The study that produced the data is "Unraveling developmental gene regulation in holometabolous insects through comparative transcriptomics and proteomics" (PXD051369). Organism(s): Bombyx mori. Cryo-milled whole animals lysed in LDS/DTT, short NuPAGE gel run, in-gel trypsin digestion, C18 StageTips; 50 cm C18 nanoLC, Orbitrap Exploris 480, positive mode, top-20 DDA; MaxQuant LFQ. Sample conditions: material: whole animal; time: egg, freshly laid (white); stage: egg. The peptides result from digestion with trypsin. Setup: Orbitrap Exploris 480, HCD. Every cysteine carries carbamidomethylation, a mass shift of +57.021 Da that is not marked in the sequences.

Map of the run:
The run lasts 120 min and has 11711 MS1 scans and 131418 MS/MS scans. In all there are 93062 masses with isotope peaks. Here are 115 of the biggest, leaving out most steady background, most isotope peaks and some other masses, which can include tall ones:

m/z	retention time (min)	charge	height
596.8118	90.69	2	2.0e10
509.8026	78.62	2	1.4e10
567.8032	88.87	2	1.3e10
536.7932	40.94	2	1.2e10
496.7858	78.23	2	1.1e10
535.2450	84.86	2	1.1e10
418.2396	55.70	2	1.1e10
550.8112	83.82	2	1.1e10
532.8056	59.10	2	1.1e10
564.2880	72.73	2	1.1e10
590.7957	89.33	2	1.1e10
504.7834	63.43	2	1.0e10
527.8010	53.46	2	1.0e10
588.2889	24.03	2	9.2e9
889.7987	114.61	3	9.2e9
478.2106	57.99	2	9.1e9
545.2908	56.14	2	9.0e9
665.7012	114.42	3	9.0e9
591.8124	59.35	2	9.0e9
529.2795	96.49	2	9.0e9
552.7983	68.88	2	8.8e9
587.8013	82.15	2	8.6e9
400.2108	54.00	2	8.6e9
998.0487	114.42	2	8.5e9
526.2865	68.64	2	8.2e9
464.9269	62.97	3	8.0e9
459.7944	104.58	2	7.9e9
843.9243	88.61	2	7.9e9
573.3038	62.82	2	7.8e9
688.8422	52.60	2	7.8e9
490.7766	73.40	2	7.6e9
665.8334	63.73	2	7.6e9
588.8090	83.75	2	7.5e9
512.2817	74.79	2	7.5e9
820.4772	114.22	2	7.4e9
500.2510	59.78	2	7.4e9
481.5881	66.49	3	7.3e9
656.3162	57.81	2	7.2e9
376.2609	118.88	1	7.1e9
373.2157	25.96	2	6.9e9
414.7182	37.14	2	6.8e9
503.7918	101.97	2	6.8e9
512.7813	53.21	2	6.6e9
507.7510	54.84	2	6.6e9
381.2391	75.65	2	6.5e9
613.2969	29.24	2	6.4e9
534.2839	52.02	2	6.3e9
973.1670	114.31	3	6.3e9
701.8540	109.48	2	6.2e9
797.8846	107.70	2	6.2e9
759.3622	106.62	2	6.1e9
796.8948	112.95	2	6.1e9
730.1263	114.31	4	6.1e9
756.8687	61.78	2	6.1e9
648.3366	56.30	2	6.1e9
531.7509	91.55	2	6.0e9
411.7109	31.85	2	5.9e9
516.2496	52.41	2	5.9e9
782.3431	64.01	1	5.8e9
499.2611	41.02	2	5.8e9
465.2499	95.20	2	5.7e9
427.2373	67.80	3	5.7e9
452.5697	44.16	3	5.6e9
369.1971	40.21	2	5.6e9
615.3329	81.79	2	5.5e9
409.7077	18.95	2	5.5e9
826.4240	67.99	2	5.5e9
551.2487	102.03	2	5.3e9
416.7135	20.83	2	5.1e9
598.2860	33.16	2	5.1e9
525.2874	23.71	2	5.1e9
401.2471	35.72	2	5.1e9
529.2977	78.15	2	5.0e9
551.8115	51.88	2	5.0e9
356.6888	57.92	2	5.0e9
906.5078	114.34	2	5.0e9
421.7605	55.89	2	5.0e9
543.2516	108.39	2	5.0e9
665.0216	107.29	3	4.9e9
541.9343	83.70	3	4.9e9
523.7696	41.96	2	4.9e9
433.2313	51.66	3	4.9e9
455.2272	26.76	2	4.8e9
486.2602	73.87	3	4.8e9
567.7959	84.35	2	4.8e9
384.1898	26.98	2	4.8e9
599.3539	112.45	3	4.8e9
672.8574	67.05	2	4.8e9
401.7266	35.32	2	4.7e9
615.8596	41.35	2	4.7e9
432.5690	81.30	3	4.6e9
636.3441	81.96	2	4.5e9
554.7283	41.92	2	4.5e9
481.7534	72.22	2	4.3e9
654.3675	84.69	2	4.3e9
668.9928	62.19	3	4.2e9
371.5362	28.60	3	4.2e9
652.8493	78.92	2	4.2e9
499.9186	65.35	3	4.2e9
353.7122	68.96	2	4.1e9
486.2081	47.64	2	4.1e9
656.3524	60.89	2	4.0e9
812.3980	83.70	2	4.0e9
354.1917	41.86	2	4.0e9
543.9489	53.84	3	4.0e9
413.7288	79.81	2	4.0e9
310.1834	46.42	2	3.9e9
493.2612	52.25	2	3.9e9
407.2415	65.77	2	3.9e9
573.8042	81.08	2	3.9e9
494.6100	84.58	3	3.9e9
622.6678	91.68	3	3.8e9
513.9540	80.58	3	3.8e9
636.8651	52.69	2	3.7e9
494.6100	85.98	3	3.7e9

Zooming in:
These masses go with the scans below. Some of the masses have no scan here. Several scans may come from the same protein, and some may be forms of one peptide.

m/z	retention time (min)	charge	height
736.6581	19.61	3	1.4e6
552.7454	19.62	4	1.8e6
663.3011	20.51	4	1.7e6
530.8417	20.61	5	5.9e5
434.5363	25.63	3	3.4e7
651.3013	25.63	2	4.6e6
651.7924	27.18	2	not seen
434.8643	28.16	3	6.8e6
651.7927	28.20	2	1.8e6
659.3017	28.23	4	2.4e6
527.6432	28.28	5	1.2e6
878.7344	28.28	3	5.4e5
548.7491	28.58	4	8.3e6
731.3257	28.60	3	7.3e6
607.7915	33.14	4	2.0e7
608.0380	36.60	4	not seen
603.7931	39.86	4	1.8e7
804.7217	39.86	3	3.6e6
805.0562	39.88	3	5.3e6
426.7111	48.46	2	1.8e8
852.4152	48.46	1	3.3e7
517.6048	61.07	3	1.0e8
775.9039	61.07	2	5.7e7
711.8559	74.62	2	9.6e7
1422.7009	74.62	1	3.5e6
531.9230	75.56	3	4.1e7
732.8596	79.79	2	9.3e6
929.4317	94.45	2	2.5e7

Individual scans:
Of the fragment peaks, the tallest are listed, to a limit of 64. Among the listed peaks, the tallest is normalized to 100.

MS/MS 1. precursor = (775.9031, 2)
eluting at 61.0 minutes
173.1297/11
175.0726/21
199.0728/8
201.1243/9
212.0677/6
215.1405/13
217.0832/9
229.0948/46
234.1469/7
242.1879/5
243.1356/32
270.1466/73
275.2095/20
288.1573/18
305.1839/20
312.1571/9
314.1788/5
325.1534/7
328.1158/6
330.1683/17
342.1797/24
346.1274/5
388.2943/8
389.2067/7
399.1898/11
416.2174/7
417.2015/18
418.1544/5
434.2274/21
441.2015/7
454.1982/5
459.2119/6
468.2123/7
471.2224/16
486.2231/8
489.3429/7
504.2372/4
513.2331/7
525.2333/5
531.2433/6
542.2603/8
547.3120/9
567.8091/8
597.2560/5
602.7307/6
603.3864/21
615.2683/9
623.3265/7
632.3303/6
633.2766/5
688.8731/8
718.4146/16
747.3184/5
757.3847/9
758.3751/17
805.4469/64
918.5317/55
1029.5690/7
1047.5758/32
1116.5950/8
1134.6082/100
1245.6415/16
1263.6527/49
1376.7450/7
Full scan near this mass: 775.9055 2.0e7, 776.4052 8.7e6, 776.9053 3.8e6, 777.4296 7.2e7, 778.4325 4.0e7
Best hit: SSLESELSDNTLKK
How sure: very high
Ion assignments: 275.21 (y2), 388.29 (y3), 489.34 (y4), 603.39 (y5), 718.41 (y6), 805.45 (y7), 918.53 (y8), 1047.58 (y9), 1134.61 (y10), 567.81 (y10++), 1263.65 (y11), 632.33 (y11++), 1376.75 (y12), 688.87 (y12++), 175.07 (b2), 288.16 (b3), 417.20 (b4), 504.24 (b5), 633.28 (b6), 1029.57 (y9-H2O), 1116.60 (y10-H2O), 1245.64 (y11-H2O), 623.33 (y11-H2O++), 270.15 (b3-H2O), 399.19 (b4-H2O), 486.22 (b5-H2O), 615.27 (b6-H2O), 389.21 (a4), 173.13 (SL-CO internal), 199.07 (ES-H2O internal), 201.12 (SL internal), 215.14 (TL internal), 217.08 (ES internal), 242.19 (LK internal), 243.14 (LE internal), 312.16 (SLE-H2O internal), 328.12 (ESE-H2O internal), 330.17 (SLE internal), 346.13 (ESE internal), 459.21 (LESE internal)

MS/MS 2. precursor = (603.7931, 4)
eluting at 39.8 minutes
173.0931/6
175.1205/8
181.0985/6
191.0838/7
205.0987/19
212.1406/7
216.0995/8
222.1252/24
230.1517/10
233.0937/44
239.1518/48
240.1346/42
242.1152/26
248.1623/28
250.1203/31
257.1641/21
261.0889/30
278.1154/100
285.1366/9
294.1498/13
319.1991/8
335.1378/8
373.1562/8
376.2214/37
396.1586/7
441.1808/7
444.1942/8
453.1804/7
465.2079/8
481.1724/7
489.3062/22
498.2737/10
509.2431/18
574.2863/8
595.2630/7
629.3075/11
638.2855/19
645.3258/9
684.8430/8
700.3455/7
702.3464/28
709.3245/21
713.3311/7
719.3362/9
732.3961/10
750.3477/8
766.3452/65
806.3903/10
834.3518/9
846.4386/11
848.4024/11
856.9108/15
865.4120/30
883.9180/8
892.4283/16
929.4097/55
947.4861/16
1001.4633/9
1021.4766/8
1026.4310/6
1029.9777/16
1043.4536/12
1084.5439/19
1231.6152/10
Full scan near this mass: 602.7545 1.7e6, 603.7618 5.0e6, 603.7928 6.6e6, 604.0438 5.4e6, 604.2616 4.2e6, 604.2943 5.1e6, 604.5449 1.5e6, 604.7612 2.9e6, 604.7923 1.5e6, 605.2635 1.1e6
Best hit: KQPGSMATNEHFHTNNEIGATK
How sure: very high
Ion assignments: 248.16 (y2), 319.20 (y3), 376.22 (y4), 489.31 (y5), 732.40 (y7), 846.44 (y8), 947.49 (y9), 1084.54 (y10), 1231.62 (y11), 684.84 (y12++), 806.39 (y14++), 856.91 (y15++), 892.43 (y16++), 1001.46 (y18++), 1029.98 (y19++), 719.34 (y20+++), 257.16 (b2), 498.27 (b5), 629.31 (b6), 700.35 (b7), 230.15 (y2-H2O), 848.40 (y15-NH3++), 883.92 (y16-NH3++), 239.15 (b2-H2O), 240.13 (b2-NH3), 242.12 (PGS internal), 373.16 (PGSM internal), 444.19 (PGSMA internal)
Likely co-fragmented peptide: YNYGAETNM(ox)K, 2+, precursor 603.76. Ions: 278.12 (b2), 294.15 (y2), 441.18 (b3), 509.24 (y4), 638.29 (y5), 709.32 (y6), 766.35 (y7), 929.41 (y8), 1043.45 (y9)

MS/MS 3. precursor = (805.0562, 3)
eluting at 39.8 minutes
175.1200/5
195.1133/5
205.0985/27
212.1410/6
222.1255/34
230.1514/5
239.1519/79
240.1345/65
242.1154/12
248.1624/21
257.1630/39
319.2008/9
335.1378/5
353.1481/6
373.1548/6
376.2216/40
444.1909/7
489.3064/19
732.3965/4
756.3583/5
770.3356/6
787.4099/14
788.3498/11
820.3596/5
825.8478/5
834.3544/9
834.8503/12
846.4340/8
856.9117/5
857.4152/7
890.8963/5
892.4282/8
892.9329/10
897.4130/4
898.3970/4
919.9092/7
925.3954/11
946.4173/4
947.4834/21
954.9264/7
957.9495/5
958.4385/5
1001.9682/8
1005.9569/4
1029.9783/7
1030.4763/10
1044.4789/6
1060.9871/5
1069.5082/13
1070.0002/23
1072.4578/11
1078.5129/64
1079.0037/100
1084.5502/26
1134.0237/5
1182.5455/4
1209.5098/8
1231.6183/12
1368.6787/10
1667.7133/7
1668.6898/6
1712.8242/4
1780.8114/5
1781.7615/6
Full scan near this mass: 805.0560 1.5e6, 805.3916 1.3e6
Best hit: KQPGSMATNEHFHTNNEIGATK with an M+1 precursor
How sure: very high
Ion assignments: 248.16 (y2), 319.20 (y3), 376.22 (y4), 489.31 (y5), 732.40 (y7), 846.43 (y8), 947.48 (y9), 1084.55 (y10), 1231.62 (y11), 1368.68 (y12), 1712.82 (y15), 856.91 (y15++), 892.43 (y16++), 957.95 (y17++), 1029.98 (y19++), 1078.51 (y20++), 257.16 (b2), 1044.48 (b10), 230.15 (y2-H2O), 1069.51 (y20-H2O++), 1070.00 (y20-NH3++), 1134.02 (y21-NH3++), 239.15 (b2-H2O), 240.13 (b2-NH3), 242.12 (PGS internal), 373.15 (PGSM internal), 857.42 (y15++ iso1), 892.93 (y16++ iso1), 1030.48 (y19++ iso1)

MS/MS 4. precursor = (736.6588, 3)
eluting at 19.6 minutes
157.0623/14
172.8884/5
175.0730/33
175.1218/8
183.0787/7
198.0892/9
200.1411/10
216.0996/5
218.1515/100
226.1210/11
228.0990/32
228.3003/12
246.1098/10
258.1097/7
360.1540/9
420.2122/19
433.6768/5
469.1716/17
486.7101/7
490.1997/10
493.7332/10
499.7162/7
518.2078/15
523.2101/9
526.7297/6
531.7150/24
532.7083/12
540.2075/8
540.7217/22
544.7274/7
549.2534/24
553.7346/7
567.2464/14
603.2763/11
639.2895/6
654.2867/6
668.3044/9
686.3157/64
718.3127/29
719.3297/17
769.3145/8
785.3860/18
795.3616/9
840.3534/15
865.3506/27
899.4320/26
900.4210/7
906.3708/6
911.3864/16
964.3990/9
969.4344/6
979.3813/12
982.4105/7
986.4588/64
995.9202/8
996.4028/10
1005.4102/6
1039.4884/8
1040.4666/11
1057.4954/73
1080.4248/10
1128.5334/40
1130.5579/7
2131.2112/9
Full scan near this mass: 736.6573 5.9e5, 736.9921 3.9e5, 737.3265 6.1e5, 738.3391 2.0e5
Best hit: SSANKDDM(ox)NTAASNVHESDAK
How sure: very high
Ion assignments: 218.15 (y2), 420.21 (y4), 549.25 (y5), 686.32 (y6), 785.39 (y7), 899.43 (y8), 986.46 (y9), 493.73 (y9++), 1057.50 (y10), 1128.53 (y11), 175.07 (b2), 246.11 (b3), 360.15 (b4), 603.28 (b6), 718.31 (b7), 865.35 (b8), 979.38 (b9), 490.20 (b9++), 1080.42 (b10), 540.72 (b10++), 995.92 (b19++), 200.14 (y2-H2O), 668.30 (y6-H2O), 969.43 (y9-NH3), 1039.49 (y10-H2O), 1040.47 (y10-NH3), 157.06 (b2-H2O), 228.10 (b3-H2O), 531.72 (b10-H2O++), 198.09 (NT-H2O internal), 216.10 (NT internal), 469.17 (HESD internal)

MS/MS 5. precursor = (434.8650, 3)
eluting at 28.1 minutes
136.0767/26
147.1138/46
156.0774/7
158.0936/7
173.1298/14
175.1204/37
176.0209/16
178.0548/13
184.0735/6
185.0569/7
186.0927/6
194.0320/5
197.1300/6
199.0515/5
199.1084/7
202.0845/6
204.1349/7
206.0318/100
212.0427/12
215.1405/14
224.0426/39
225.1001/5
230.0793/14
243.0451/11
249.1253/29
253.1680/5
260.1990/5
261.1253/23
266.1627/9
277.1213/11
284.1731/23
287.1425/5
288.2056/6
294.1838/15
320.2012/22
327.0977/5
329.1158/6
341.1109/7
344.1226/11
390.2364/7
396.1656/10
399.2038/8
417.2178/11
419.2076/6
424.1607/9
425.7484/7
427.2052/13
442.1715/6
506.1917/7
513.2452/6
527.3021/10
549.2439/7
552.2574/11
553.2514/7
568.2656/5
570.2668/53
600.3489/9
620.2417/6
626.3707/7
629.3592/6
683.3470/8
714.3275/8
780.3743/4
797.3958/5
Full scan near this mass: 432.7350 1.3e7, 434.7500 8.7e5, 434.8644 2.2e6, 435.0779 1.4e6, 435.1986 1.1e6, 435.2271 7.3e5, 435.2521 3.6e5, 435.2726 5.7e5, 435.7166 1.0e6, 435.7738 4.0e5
Best hit: FENN(deam)NLGNDHK
How sure: low
Alternative assignments: FEN(deam)NNLGNDHK [low]
Localization is not certain.
Ion assignments (top candidate): 147.11 (y1), 284.17 (y2), 399.20 (y3), 513.25 (y4), 570.27 (y5), 683.35 (y6), 797.40 (y7), 277.12 (b2), 506.19 (b4), 620.24 (b5), 266.16 (y2-H2O), 552.26 (y5-H2O), 780.37 (y7-NH3), 249.13 (a2), 344.12 (NN(deam)N internal), 424.16 (GNDH internal)

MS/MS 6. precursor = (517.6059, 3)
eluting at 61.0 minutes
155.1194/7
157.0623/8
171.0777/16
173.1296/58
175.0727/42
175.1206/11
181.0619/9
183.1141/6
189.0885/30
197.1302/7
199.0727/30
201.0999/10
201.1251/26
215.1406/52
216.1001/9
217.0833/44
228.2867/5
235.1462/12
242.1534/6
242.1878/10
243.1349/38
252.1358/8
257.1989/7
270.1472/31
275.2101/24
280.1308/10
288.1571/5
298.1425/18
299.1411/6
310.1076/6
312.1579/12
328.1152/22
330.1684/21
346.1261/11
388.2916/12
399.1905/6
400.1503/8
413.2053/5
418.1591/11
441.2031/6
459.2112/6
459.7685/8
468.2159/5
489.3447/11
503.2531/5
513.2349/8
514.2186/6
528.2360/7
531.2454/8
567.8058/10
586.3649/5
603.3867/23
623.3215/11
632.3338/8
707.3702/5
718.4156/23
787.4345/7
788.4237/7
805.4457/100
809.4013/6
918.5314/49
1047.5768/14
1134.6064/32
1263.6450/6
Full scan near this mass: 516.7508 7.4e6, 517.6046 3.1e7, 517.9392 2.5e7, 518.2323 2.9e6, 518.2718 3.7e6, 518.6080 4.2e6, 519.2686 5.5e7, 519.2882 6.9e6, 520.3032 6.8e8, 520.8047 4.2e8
Same neutral mass as scan 1, in a different charge state and at about the same time. Recurring here: scan 1's y6, y7, y8, y9, y10, y10++, y11 and y11++.
Best hit: SSLESELSDNTLKK
How sure: very high
Ion assignments: 275.21 (y2), 388.29 (y3), 489.34 (y4), 603.39 (y5), 718.42 (y6), 805.45 (y7), 918.53 (y8), 459.77 (y8++), 1047.58 (y9), 1134.61 (y10), 567.81 (y10++), 1263.65 (y11), 632.33 (y11++), 175.07 (b2), 288.16 (b3), 257.20 (y2-H2O), 586.36 (y5-NH3), 787.43 (y7-H2O), 788.42 (y7-NH3), 623.32 (y11-H2O++), 157.06 (b2-H2O), 270.15 (b3-H2O), 399.19 (b4-H2O), 173.13 (SL-CO internal), 183.11 (SL-H2O internal), 189.09 (ES-CO internal), 197.13 (TL-H2O internal), 199.07 (ES-H2O internal), 201.13 (SL internal), 215.14 (TL internal), 216.10 (NT internal), 217.08 (ES internal), 242.19 (LK internal), 243.13 (LE internal), 312.16 (SLE-H2O internal), 328.12 (ESE-H2O internal), 330.17 (SLE internal), 346.13 (ESE internal), 418.16 (SDNT internal), 459.21 (LESE internal)

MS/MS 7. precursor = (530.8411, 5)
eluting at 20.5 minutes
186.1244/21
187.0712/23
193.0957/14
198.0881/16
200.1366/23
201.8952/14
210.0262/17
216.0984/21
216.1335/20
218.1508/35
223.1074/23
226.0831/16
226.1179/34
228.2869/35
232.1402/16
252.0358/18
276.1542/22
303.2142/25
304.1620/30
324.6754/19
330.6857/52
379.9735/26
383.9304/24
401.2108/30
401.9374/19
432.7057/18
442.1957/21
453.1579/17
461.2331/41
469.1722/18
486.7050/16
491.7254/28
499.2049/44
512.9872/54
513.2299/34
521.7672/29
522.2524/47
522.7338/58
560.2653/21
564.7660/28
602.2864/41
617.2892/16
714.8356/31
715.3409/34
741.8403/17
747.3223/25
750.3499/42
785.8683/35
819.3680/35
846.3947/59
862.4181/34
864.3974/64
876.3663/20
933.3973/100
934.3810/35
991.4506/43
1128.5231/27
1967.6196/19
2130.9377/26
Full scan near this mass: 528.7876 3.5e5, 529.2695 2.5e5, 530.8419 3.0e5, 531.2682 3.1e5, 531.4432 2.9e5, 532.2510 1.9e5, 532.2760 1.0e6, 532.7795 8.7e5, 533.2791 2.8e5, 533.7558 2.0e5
Relative to scan 4, the neutral mass is about 442.21 Da heavier. The peaks in common include scan 4's y2. Shifted by that mass, divided by the ion's charge: scan 4's y4 to 862.42 (y8 here), y5 to 991.45 (y9 here), y6 to 1128.52 (y10 here), y9++ to 714.84 (y13++ here).
Best hit: SSANKDDM(ox)NTAASNVHESDAKNEAK
How sure: high
Ion assignments: 218.15 (y2), 461.23 (y4), 330.69 (y6++), 862.42 (y8), 991.45 (y9), 1128.52 (y10), 564.77 (y10++), 714.84 (y13++), 750.35 (y14++), 785.87 (y15++), 200.14 (y2-H2O), 741.84 (y14-NH3++), 401.21 (SANK internal), 715.34 (y13++ iso1)

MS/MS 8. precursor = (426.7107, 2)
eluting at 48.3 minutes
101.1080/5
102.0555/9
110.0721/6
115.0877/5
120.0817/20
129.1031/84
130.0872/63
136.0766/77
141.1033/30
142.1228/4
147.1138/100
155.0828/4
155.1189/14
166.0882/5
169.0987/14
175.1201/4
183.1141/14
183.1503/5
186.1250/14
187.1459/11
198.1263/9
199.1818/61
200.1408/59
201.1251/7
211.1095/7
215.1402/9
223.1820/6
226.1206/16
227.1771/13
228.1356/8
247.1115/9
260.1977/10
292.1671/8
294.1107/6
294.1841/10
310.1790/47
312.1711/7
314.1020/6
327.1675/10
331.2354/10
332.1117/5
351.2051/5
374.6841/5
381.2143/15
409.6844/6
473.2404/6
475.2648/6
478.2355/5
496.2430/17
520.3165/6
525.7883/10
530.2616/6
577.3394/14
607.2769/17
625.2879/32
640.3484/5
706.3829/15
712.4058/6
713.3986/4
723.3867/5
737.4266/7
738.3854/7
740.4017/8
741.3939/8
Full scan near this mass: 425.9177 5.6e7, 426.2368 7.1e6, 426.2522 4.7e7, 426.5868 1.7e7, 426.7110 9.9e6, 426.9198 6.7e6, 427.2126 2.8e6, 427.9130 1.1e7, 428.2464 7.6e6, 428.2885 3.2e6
Best hit: NIEDSFK
How sure: very high
Ion assignments: 147.11 (y1), 294.18 (y2), 381.21 (y3), 496.24 (y4), 625.29 (y5), 228.14 (b2), 129.10 (y1-H2O), 130.09 (y1-NH3), 478.24 (y4-H2O), 607.28 (y5-H2O), 211.11 (b2-NH3), 200.14 (a2), 314.10 (EDS-H2O internal), 332.11 (EDS internal), 101.11 (imm K), 102.06 (imm E), 120.08 (imm F)

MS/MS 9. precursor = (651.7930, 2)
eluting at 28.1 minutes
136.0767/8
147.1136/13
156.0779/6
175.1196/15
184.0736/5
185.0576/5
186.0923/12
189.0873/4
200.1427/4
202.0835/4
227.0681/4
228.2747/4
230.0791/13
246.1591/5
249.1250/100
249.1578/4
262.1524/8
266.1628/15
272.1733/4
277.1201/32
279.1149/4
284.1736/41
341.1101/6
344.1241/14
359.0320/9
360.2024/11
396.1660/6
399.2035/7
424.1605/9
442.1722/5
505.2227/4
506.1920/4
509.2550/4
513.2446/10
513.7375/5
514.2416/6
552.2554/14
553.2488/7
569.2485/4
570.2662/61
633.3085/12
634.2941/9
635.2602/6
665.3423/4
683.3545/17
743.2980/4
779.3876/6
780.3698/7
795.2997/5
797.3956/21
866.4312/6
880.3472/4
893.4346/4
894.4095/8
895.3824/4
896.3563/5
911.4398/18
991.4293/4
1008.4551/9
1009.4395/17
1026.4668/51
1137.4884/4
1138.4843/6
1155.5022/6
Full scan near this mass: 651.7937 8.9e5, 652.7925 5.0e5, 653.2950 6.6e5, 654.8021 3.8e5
Best hit: FEN(deam)NNLGNDHK
How sure: very high
Ion assignments: 147.11 (y1), 284.17 (y2), 399.20 (y3), 513.24 (y4), 570.27 (y5), 683.35 (y6), 797.40 (y7), 911.44 (y8), 1026.47 (y9), 513.74 (y9++), 1155.50 (y10), 277.12 (b2), 506.19 (b4), 266.16 (y2-H2O), 552.26 (y5-H2O), 665.34 (y6-H2O), 779.39 (y7-H2O), 780.37 (y7-NH3), 893.43 (y8-H2O), 894.41 (y8-NH3), 1008.46 (y9-H2O), 1009.44 (y9-NH3), 505.22 (y9-NH3++), 1138.48 (y10-NH3), 569.25 (y10-H2O++), 249.13 (a2), 202.08 (N(deam)N-CO internal), 230.08 (N(deam)N internal), 344.12 (N(deam)NN internal), 424.16 (GNDH internal), 514.24 (y9++ iso1)

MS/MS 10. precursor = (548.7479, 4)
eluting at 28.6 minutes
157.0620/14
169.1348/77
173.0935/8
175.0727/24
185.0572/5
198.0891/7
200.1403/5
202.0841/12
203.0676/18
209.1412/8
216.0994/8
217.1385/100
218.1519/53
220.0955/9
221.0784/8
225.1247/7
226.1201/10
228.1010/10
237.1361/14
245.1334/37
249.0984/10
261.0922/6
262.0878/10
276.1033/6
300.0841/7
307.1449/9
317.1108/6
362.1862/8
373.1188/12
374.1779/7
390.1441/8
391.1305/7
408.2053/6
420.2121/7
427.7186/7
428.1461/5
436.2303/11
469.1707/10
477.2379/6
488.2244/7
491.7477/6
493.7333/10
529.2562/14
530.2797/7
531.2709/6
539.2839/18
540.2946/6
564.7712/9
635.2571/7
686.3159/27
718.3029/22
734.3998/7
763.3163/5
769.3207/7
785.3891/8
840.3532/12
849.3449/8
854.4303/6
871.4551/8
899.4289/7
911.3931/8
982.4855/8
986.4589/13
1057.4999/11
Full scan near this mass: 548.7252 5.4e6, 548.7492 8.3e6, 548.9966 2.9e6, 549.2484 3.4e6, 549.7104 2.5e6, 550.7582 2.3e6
Relative to scan 4, the neutral mass is about 15.99 Da lighter. Shared peaks include scan 4's y2, y4, y6, y7, y8, y9, y9++ and y10. Moved by the same mass: that scan's b8 to 849.34.
Best hit: SSANKDDMNTAASNVHESDAK
How sure: very high
Ion assignments: 218.15 (y2), 420.21 (y4), 686.32 (y6), 785.39 (y7), 899.43 (y8), 986.46 (y9), 493.73 (y9++), 1057.50 (y10), 529.26 (y10++), 564.77 (y11++), 175.07 (b2), 718.30 (b7), 849.34 (b8), 200.14 (y2-H2O), 157.06 (b2-H2O), 228.10 (b3-H2O), 469.17 (HESD internal)

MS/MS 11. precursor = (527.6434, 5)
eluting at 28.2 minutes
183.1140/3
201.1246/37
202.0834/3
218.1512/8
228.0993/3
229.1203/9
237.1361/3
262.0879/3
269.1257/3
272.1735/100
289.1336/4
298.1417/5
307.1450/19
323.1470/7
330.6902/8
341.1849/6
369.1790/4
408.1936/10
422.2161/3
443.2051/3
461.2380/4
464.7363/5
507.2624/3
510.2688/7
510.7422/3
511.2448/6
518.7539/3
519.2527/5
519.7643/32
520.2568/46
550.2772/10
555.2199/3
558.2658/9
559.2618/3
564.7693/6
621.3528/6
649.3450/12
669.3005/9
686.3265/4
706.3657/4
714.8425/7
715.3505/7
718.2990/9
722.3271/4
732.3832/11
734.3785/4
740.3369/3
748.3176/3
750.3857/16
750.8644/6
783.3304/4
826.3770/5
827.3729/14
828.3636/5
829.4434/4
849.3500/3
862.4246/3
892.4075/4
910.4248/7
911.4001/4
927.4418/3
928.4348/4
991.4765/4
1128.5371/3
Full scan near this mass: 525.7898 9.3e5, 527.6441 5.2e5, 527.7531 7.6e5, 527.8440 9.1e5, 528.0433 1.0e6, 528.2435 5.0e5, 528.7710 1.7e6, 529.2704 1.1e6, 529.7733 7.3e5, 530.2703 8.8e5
Compared with scan 7, this peptide measures about 15.99 Da lighter. The peaks in common include scan 7's y2, y4, y6++, y8, y10, y10++ and y13++.
Best hit: SSANKDDMNTAASNVHESDAKNEAK
How sure: high
Ion assignments: 218.15 (y2), 461.24 (y4), 330.69 (y6++), 862.42 (y8), 991.48 (y9), 1128.54 (y10), 564.77 (y10++), 714.84 (y13++), 718.30 (b7), 849.35 (b8), 201.12 (y2-NH3), 228.10 (b3-H2O), 715.35 (y13++ iso1)

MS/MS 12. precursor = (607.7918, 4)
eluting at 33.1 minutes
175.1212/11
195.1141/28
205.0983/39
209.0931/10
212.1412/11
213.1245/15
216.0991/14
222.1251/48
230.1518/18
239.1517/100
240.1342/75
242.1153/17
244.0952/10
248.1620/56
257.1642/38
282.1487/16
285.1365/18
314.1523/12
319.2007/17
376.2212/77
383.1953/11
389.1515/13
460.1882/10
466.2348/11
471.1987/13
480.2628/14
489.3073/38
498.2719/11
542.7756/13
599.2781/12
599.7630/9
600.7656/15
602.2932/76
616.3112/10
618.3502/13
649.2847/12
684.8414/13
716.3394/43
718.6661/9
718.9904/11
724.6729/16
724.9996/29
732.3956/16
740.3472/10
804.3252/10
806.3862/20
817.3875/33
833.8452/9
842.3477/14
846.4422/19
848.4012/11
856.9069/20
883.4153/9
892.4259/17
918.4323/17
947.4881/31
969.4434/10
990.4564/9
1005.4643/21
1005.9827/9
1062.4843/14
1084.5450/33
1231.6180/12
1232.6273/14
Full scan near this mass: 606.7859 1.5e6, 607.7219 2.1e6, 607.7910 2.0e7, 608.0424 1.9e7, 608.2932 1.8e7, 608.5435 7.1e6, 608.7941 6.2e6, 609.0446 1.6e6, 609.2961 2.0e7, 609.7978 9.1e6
Compared with scan 2, this peptide measures about 15.99 Da heavier. The peaks in common include that scan's y8, y9, y10, y11, y12++, y14++, y15++ and y16++. Shifted by that mass, divided by the ion's charge: that scan's b7 to 716.34, y20+++ to 724.67.
Best hit: KQPGSM(ox)ATNEHFHTNNEIGATK
How sure: very high
Ion assignments: 248.16 (y2), 319.20 (y3), 376.22 (y4), 489.31 (y5), 618.35 (y6), 732.40 (y7), 846.44 (y8), 947.49 (y9), 1084.55 (y10), 542.78 (y10++), 1231.62 (y11), 616.31 (y11++), 684.84 (y12++), 806.39 (y14++), 856.91 (y15++), 892.43 (y16++), 724.67 (y20+++), 257.16 (b2), 498.27 (b5), 716.34 (b7), 817.39 (b8), 599.28 (b11++), 230.15 (y2-H2O), 848.40 (y15-NH3++), 883.42 (y16-H2O++), 239.15 (b2-H2O), 240.13 (b2-NH3), 480.26 (b5-H2O), 314.15 (b6-H2O++), 216.10 (TN internal), 242.12 (PGS internal), 244.10 (NE internal), 285.14 (HF internal), 389.15 (PGSM(ox) internal), 460.19 (PGSM(ox)A internal), 1232.63 (y11 iso1)

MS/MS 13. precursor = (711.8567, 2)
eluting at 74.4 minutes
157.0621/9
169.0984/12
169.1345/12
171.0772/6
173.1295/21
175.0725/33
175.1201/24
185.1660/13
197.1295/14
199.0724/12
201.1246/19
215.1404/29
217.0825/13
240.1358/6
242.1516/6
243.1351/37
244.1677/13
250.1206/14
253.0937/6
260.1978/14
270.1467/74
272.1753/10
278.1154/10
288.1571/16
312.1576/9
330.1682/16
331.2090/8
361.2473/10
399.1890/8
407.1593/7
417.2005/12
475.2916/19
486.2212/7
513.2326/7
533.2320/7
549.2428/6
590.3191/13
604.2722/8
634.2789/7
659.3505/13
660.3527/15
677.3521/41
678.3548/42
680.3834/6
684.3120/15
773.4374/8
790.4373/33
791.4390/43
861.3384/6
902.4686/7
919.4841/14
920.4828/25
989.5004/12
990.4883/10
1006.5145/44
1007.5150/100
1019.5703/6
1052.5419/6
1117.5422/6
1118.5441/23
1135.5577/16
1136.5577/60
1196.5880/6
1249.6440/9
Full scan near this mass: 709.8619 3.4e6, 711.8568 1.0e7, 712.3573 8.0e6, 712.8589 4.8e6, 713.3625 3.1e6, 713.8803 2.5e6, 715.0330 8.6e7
Against scan 1, the neutral mass is about 128.09 Da lighter. Shared peaks include that scan's b2, b3 and b4. Shifted by that mass: that scan's y3 to 260.20 (y2 here), y4 to 361.25 (y3 here), y5 to 475.29 (y4 here), y6 to 590.32 (y5 here), y7 to 677.35 (y6 here).
Best hit: SSLESELSDNTLK
How sure: very high
Ion assignments: 260.20 (y2), 361.25 (y3), 475.29 (y4), 590.32 (y5), 677.35 (y6), 790.44 (y7), 919.48 (y8), 1006.51 (y9), 1135.56 (y10), 175.07 (b2), 288.16 (b3), 417.20 (b4), 1117.54 (y10-H2O), 157.06 (b2-H2O), 270.15 (b3-H2O), 399.19 (b4-H2O), 486.22 (b5-H2O), 312.16 (SLE-H2O internal), 330.17 (SLE internal)

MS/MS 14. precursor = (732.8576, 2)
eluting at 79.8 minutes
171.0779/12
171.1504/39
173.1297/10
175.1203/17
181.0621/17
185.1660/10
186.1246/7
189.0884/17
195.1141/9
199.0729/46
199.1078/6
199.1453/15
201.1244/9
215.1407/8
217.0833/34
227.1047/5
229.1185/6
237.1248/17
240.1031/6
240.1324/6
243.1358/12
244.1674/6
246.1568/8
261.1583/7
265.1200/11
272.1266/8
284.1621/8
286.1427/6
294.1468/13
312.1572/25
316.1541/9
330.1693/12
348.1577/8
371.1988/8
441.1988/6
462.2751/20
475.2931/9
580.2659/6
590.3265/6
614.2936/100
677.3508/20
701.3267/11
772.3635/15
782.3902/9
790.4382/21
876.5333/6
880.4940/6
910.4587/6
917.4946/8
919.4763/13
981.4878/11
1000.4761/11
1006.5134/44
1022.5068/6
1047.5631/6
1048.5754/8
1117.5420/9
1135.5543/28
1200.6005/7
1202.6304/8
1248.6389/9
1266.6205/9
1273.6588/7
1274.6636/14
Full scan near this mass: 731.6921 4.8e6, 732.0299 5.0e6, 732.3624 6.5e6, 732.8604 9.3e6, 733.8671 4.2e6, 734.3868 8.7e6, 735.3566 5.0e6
Against scan 13, this peptide measures about 42.00 Da heavier. Shared peaks include that scan's y4, y6, y7, y8, y9 and y10.
Best hit: (ac)-SSLESELSDNTLK
How sure: moderate
Ion assignments: 475.29 (y4), 677.35 (y6), 790.44 (y7), 919.48 (y8), 1006.51 (y9), 1135.55 (y10), 1248.64 (y11), 217.08 (b2), 330.17 (b3), 1117.54 (y10-H2O), 199.07 (b2-H2O), 312.16 (b3-H2O), 441.20 (b4-H2O), 189.09 (a2), 316.15 (LSD internal)

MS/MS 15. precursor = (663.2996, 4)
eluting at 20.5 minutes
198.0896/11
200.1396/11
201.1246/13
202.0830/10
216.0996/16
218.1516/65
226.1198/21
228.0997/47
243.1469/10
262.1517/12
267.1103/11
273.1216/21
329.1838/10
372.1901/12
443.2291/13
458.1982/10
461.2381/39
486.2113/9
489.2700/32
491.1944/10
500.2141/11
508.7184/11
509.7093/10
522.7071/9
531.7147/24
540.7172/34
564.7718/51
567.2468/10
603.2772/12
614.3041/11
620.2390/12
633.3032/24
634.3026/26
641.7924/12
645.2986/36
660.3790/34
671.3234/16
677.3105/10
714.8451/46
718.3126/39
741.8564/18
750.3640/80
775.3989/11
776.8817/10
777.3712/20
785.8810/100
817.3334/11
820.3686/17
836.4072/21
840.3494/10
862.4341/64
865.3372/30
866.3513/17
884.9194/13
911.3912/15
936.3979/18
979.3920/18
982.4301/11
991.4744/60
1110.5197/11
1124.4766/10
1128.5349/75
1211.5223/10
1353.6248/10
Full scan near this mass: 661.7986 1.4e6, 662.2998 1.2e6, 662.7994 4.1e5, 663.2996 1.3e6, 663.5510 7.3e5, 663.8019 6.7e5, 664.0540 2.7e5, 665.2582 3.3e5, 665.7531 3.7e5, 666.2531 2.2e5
The same neutral mass as scan 7, in a different charge state and at about the same time. Recurring here: that scan's y2, y4, y8, y10, y10++, y13++, y14++ and y15++.
Best hit: SSANKDDM(ox)NTAASNVHESDAKNEAK
How sure: very high
Ion assignments: 218.15 (y2), 461.24 (y4), 660.38 (y6), 775.40 (y7), 862.43 (y8), 991.47 (y9), 1128.53 (y10), 564.77 (y10++), 614.30 (y11++), 671.32 (y12++), 714.85 (y13++), 750.36 (y14++), 785.88 (y15++), 836.41 (y16++), 603.28 (b6), 718.31 (b7), 865.34 (b8), 979.39 (b9), 540.72 (b10++), 200.14 (y2-H2O), 201.12 (y2-NH3), 329.18 (y3-H2O), 443.23 (y4-H2O), 1110.52 (y10-H2O), 741.86 (y14-NH3++), 776.88 (y15-H2O++), 777.37 (y15-NH3++), 884.92 (y17-NH3++), 228.10 (b3-H2O), 531.71 (b10-H2O++), 198.09 (NT-H2O internal), 202.08 (SN internal), 216.10 (NT internal), 243.15 (NK internal), 267.11 (HE internal), 273.12 (SAN internal), 372.19 (KNE internal)

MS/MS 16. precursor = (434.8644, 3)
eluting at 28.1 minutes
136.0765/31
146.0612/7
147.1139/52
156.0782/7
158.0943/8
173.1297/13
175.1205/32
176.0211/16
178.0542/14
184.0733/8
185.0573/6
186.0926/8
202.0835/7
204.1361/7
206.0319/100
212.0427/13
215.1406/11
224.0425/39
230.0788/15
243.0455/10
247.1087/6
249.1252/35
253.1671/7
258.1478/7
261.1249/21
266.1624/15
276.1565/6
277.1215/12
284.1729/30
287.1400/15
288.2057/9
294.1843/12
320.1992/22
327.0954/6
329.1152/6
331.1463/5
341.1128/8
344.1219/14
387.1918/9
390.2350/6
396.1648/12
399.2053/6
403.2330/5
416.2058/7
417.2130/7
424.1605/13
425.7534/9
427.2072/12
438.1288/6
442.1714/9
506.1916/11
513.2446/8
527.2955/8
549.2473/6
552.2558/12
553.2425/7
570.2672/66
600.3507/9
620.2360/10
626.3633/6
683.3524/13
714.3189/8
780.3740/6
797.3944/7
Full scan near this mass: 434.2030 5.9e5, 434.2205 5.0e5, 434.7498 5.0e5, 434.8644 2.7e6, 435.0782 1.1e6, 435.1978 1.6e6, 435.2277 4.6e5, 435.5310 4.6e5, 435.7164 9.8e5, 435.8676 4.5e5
Same neutral mass as scan 9, at another charge and at about the same time. A modification may sit on another residue here, which would move the fragments between the two sites. Shared peaks include scan 9's b4, y1, y2, y3, y4, y5, y6 and y7.
Best hit: FENN(deam)NLGNDHK
How sure: low
Alternative assignments: FEN(deam)NNLGNDHK [low]
Localization is not certain.
Ion assignments (top candidate): 147.11 (y1), 284.17 (y2), 399.21 (y3), 513.24 (y4), 570.27 (y5), 683.35 (y6), 797.39 (y7), 277.12 (b2), 506.19 (b4), 620.24 (b5), 266.16 (y2-H2O), 552.26 (y5-H2O), 553.24 (y5-NH3), 780.37 (y7-NH3), 249.13 (a2), 344.12 (NN(deam)N internal), 424.16 (GNDH internal)

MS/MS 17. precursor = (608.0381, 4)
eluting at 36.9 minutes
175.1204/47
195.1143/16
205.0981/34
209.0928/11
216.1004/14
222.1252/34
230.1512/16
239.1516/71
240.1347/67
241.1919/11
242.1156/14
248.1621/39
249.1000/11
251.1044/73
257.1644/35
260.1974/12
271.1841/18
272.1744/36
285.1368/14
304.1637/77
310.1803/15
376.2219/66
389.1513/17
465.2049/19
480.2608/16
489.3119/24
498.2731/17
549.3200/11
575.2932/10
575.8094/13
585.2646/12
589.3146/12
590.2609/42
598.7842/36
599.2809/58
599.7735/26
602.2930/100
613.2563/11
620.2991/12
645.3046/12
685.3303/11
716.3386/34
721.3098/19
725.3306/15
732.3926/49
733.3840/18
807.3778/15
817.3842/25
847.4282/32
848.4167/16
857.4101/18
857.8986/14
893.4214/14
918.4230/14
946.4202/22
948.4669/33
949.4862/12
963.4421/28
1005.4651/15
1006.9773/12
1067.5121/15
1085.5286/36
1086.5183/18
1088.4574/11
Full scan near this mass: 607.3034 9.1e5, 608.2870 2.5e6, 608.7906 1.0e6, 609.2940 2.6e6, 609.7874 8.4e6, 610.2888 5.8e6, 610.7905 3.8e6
Relative to scan 12, this peptide measures about 0.99 Da heavier. Recurring here: that scan's b5, b7, b8, b11++, y2, y4, y5 and y7. Moved by the same mass, divided by the ion's charge: that scan's y8 to 847.43, y9 to 948.47, y10 to 1085.53, y12++ to 685.33, y15++ to 857.41.
Best hit: KQPGSM(ox)ATNEHFHTN(deam)NEIGATK
How sure: high
Alternative assignments: KQPGSM(ox)ATNEHFHTNN(deam)EIGATK [very low]; KQP(ox)GSMATNEHFHTN(deam)NEIGATK [very low]
Localization is not certain.
Ion assignments (top candidate): 248.16 (y2), 376.22 (y4), 489.31 (y5), 732.39 (y7), 847.43 (y8), 948.47 (y9), 1085.53 (y10), 685.33 (y12++), 857.41 (y15++), 257.16 (b2), 498.27 (b5), 645.30 (b6), 716.34 (b7), 817.38 (b8), 599.28 (b11++), 230.15 (y2-H2O), 1067.51 (y10-H2O), 239.15 (b2-H2O), 240.13 (b2-NH3), 480.26 (b5-H2O), 590.26 (b11-H2O++), 216.10 (TN internal), 242.12 (PGS internal), 285.14 (HF internal), 389.15 (PGSM(ox) internal)

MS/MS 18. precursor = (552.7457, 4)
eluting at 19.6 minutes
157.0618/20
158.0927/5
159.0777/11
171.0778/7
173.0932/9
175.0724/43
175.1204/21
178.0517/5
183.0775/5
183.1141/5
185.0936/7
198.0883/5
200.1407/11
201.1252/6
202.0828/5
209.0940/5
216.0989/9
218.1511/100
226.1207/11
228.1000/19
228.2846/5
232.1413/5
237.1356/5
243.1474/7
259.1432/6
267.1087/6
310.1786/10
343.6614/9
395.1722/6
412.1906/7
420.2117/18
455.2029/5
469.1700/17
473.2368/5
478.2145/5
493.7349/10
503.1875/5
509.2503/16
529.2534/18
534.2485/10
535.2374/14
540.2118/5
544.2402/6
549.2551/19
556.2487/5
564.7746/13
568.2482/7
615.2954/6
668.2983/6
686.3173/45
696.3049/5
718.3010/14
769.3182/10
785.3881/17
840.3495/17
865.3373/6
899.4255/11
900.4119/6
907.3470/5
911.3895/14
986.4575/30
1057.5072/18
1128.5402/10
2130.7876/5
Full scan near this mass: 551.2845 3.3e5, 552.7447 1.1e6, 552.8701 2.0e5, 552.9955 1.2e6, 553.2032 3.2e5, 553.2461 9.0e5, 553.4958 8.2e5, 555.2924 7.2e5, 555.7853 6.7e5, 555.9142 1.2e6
Same neutral mass as scan 4, at another charge and at about the same time. Shared peaks include that scan's y5, y6, y7, y8, y9, y9++, y10 and y11.
Best hit: SSANKDDM(ox)NTAASNVHESDAK
How sure: very high
Ion assignments: 218.15 (y2), 420.21 (y4), 549.26 (y5), 686.32 (y6), 343.66 (y6++), 785.39 (y7), 899.43 (y8), 986.46 (y9), 493.73 (y9++), 1057.51 (y10), 529.25 (y10++), 1128.54 (y11), 564.77 (y11++), 615.30 (y12++), 175.07 (b2), 718.30 (b7), 865.34 (b8), 200.14 (y2-H2O), 201.13 (y2-NH3), 668.30 (y6-H2O), 556.25 (y11-NH3++), 157.06 (b2-H2O), 228.10 (b3-H2O), 159.08 (SA internal), 173.09 (TA internal), 198.09 (NT-H2O internal), 202.08 (SN internal), 216.10 (NT internal), 237.14 (VH internal), 243.15 (NK internal), 267.11 (HE internal), 469.17 (HESD internal)

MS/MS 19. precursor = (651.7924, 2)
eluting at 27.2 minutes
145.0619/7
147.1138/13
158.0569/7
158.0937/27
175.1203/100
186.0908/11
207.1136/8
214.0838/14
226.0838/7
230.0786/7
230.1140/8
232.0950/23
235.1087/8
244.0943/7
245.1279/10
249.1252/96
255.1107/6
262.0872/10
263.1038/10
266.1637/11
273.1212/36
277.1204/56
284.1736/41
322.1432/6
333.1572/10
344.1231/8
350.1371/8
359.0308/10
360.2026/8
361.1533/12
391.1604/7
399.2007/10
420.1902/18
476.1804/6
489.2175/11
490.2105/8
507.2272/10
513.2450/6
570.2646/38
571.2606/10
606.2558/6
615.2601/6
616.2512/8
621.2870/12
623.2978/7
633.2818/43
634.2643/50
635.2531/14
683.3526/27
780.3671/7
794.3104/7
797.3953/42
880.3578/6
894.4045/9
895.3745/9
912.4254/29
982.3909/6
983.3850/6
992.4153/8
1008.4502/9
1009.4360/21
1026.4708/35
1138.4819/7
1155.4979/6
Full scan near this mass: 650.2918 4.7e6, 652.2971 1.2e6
The same precursor as scan 9. A modification may sit on another residue here, which would move the fragments between the two sites. Shared peaks include scan 9's y1, y2, y3, y4, y5, y6, y7 and y9.
Best hit: FENN(deam)NLGNDHK
How sure: very high
Ion assignments: 147.11 (y1), 284.17 (y2), 399.20 (y3), 513.25 (y4), 570.26 (y5), 683.35 (y6), 797.40 (y7), 912.43 (y8), 1026.47 (y9), 277.12 (b2), 391.16 (b3), 266.16 (y2-H2O), 780.37 (y7-NH3), 894.40 (y8-H2O), 1008.45 (y9-H2O), 1009.44 (y9-NH3), 1138.48 (y10-NH3), 249.13 (a2), 226.08 (EN-H2O internal), 230.08 (NN(deam) internal), 244.09 (EN internal), 344.12 (NN(deam)N internal)

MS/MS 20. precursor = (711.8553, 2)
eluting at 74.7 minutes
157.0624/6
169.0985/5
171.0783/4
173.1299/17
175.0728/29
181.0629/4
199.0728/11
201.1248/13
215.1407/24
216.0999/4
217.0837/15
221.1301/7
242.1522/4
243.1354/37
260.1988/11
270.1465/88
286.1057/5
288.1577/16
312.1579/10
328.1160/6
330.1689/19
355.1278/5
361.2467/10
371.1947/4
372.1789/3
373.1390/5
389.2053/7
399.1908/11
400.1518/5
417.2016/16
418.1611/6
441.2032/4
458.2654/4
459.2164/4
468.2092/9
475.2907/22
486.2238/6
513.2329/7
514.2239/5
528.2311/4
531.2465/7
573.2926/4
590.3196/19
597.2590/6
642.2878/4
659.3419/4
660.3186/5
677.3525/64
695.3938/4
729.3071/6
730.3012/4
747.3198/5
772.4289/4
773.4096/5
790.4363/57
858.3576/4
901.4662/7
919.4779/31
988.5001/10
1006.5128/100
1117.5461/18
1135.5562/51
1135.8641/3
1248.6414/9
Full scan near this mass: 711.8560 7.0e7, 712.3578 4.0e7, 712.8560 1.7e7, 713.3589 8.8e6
Same precursor as scan 13 and at about the same time. The peaks in common include that scan's y3, y4, y5, y6, y7, y8, y9 and y10.
Best hit: SSLESELSDNTLK
How sure: very high
Ion assignments: 260.20 (y2), 361.25 (y3), 475.29 (y4), 590.32 (y5), 677.35 (y6), 790.44 (y7), 919.48 (y8), 1006.51 (y9), 1135.56 (y10), 1248.64 (y11), 175.07 (b2), 288.16 (b3), 417.20 (b4), 458.27 (y4-NH3), 573.29 (y5-NH3), 659.34 (y6-H2O), 660.32 (y6-NH3), 772.43 (y7-H2O), 773.41 (y7-NH3), 901.47 (y8-H2O), 988.50 (y9-H2O), 1117.55 (y10-H2O), 157.06 (b2-H2O), 270.15 (b3-H2O), 399.19 (b4-H2O), 486.22 (b5-H2O), 389.21 (a4), 173.13 (SL-CO internal), 199.07 (ES-H2O internal), 201.12 (SL internal), 215.14 (TL internal), 216.10 (NT internal), 217.08 (ES internal), 243.14 (LE internal), 312.16 (SLE-H2O internal), 330.17 (SLE internal), 418.16 (SDNT internal)

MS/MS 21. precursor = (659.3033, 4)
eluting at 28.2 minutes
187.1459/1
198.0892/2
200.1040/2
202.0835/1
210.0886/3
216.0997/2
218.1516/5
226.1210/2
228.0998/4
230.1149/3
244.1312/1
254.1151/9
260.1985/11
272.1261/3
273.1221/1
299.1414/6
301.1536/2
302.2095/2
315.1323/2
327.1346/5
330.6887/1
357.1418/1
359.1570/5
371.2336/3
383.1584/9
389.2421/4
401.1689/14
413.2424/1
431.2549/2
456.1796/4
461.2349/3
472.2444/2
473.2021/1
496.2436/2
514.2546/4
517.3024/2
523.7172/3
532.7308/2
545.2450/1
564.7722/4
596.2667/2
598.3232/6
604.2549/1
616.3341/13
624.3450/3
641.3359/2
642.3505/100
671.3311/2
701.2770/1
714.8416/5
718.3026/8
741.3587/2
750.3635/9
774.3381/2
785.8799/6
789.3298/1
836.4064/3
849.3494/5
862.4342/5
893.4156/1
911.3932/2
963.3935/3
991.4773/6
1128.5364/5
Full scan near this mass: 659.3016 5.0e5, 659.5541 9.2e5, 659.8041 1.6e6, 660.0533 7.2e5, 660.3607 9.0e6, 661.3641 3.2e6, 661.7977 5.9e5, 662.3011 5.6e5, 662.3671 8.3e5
Same neutral mass as scan 11, at another charge and at about the same time. Shared peaks include scan 11's y2, y4, y6++, y8, y9, y10, y10++ and y13++.
Best hit: SSANKDDMNTAASNVHESDAKNEAK
How sure: very high
Ion assignments: 218.15 (y2), 461.23 (y4), 330.69 (y6++), 862.43 (y8), 991.48 (y9), 496.24 (y9++), 1128.54 (y10), 564.77 (y10++), 671.33 (y12++), 714.84 (y13++), 750.36 (y14++), 785.88 (y15++), 836.41 (y16++), 893.42 (y17++), 718.30 (b7), 849.35 (b8), 963.39 (b9), 532.73 (b10++), 642.35 (y6-H2O), 741.36 (y14-H2O++), 228.10 (b3-H2O), 701.28 (b7-NH3), 473.20 (b9-H2O++), 523.72 (b10-H2O++), 198.09 (NT-H2O internal), 202.08 (SN internal), 216.10 (NT internal), 230.11 (AAS internal), 244.13 (KD internal), 273.12 (SAN internal), 301.15 (SNV internal), 315.13 (NEA internal), 359.16 (KDD internal)

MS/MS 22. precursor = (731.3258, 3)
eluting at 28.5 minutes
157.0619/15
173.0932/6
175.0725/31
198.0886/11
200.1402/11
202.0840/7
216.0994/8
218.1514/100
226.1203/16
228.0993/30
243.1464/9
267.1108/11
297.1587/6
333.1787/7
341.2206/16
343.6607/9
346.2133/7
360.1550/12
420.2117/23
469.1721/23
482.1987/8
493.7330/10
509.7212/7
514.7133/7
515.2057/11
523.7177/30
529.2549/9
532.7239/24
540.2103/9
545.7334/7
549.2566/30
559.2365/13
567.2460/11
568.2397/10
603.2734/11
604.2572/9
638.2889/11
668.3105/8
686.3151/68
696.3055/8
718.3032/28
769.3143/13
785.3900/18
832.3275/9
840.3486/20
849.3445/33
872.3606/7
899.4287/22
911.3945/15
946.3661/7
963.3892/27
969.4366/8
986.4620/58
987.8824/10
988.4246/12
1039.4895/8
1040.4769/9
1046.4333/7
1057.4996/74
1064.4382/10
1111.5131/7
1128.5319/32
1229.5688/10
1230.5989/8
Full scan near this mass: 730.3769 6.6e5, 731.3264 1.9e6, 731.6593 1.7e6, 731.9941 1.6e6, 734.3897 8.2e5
The same neutral mass as scan 10, at another charge and at about the same time. Recurring here: scan 10's y4, y6, y7, y8, y9, y9++, y10 and y10++.
Best hit: SSANKDDMNTAASNVHESDAK
How sure: very high
Ion assignments: 218.15 (y2), 333.18 (y3), 420.21 (y4), 549.26 (y5), 686.32 (y6), 343.66 (y6++), 785.39 (y7), 899.43 (y8), 986.46 (y9), 493.73 (y9++), 1057.50 (y10), 529.25 (y10++), 1128.53 (y11), 175.07 (b2), 360.16 (b4), 603.27 (b6), 718.30 (b7), 849.34 (b8), 963.39 (b9), 482.20 (b9++), 1064.44 (b10), 532.72 (b10++), 568.24 (b11++), 200.14 (y2-H2O), 668.31 (y6-H2O), 969.44 (y9-NH3), 1039.49 (y10-H2O), 1040.48 (y10-NH3), 1111.51 (y11-NH3), 157.06 (b2-H2O), 228.10 (b3-H2O), 832.33 (b8-NH3), 946.37 (b9-NH3), 1046.43 (b10-H2O), 523.72 (b10-H2O++), 559.24 (b11-H2O++), 173.09 (TA internal), 198.09 (NT-H2O internal), 202.08 (SN internal), 216.10 (NT internal), 243.15 (NK internal), 267.11 (HE internal), 469.17 (HESD internal)

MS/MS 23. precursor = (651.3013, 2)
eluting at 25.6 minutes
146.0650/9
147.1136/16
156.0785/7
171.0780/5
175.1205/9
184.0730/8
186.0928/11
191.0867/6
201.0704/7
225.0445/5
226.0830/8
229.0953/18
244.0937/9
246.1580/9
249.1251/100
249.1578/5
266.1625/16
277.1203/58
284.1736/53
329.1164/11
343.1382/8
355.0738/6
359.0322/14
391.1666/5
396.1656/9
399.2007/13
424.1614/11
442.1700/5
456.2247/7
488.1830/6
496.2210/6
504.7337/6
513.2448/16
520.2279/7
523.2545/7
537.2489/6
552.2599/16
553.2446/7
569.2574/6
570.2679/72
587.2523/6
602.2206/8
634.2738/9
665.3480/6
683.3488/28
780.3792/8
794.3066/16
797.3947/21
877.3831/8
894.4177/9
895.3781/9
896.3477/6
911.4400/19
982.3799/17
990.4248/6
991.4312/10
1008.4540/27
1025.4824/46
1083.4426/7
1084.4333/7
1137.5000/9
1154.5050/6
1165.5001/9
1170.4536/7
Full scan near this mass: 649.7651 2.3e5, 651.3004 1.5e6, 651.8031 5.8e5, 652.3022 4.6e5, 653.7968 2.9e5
Compared with scan 19, this peptide measures about 0.98 Da lighter. The peaks in common include scan 19's b3, y1, y2, y3, y4, y5, y6 and y7. Shifted by that mass: scan 19's y8 to 911.44, y9 to 1025.48.
Best hit: FENNNLGNDHK
How sure: very high
Ion assignments: 147.11 (y1), 284.17 (y2), 399.20 (y3), 513.24 (y4), 570.27 (y5), 683.35 (y6), 797.39 (y7), 911.44 (y8), 456.22 (y8++), 1025.48 (y9), 277.12 (b2), 391.17 (b3), 266.16 (y2-H2O), 496.22 (y4-NH3), 552.26 (y5-H2O), 553.24 (y5-NH3), 894.42 (y8-NH3), 1008.45 (y9-NH3), 504.73 (y9-NH3++), 1137.50 (y10-NH3), 569.26 (y10-NH3++), 488.18 (b4-NH3), 602.22 (b5-NH3), 249.13 (a2), 226.08 (EN-H2O internal), 229.10 (NN internal), 244.09 (EN internal), 343.14 (NNN internal), 424.16 (GNDH internal)

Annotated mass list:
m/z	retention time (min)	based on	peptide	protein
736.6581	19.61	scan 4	SSANKDDM(ox)NTAASNVHESDAK	vmp90
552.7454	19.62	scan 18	SSANKDDM(ox)NTAASNVHESDAK	vmp90
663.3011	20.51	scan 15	SSANKDDM(ox)NTAASNVHESDAKNEAK	vmp90
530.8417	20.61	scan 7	SSANKDDM(ox)NTAASNVHESDAKNEAK	vmp90
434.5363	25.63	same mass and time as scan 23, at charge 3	FENNNLGNDHK	vmp90
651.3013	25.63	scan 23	FENNNLGNDHK	vmp90
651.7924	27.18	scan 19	FENN(deam)NLGNDHK	vmp90
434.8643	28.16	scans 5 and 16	FENN(deam)NLGNDHK (site uncertain)	vmp90
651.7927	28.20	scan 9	FEN(deam)NNLGNDHK	vmp90
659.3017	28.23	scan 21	SSANKDDMNTAASNVHESDAKNEAK	vmp90
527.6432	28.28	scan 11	SSANKDDMNTAASNVHESDAKNEAK	vmp90
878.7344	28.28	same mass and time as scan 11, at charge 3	SSANKDDMNTAASNVHESDAKNEAK	vmp90
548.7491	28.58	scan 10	SSANKDDMNTAASNVHESDAK	vmp90
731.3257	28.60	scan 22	SSANKDDMNTAASNVHESDAK	vmp90
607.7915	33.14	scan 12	KQPGSM(ox)ATNEHFHTNNEIGATK	vmp90
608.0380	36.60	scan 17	KQPGSM(ox)ATNEHFHTN(deam)NEIGATK (site uncertain)	vmp90
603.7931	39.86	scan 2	KQPGSMATNEHFHTNNEIGATK	vmp90
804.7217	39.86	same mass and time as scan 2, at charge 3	KQPGSMATNEHFHTNNEIGATK	vmp90
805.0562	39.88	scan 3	KQPGSMATNEHFHTNNEIGATK with an M+1 precursor	vmp90
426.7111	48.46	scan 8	NIEDSFK	vmp90
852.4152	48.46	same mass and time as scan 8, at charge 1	NIEDSFK	vmp90
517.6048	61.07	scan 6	SSLESELSDNTLKK	vmp90
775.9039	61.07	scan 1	SSLESELSDNTLKK	vmp90
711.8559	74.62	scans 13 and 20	SSLESELSDNTLK	vmp90
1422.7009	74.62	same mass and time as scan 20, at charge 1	SSLESELSDNTLK	vmp90
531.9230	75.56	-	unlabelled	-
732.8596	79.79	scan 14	(ac)-SSLESELSDNTLK (uncertain)	vmp90, if the peptide is right
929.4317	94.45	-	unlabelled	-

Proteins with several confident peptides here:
- Scans 1, 2, 3, 4, 5, 6, 7, 8, 9, 10, 11, 12, 13, 15, 16, 17, 18, 19, 20, 21, 22 and 23: 7 peptides of Vitelline membrane protein P90 (vmp90, R4I4E8). These scans cover residues 255-261, 293-328 and 333-367 of its 719 residues. Scan 14 may belong here too.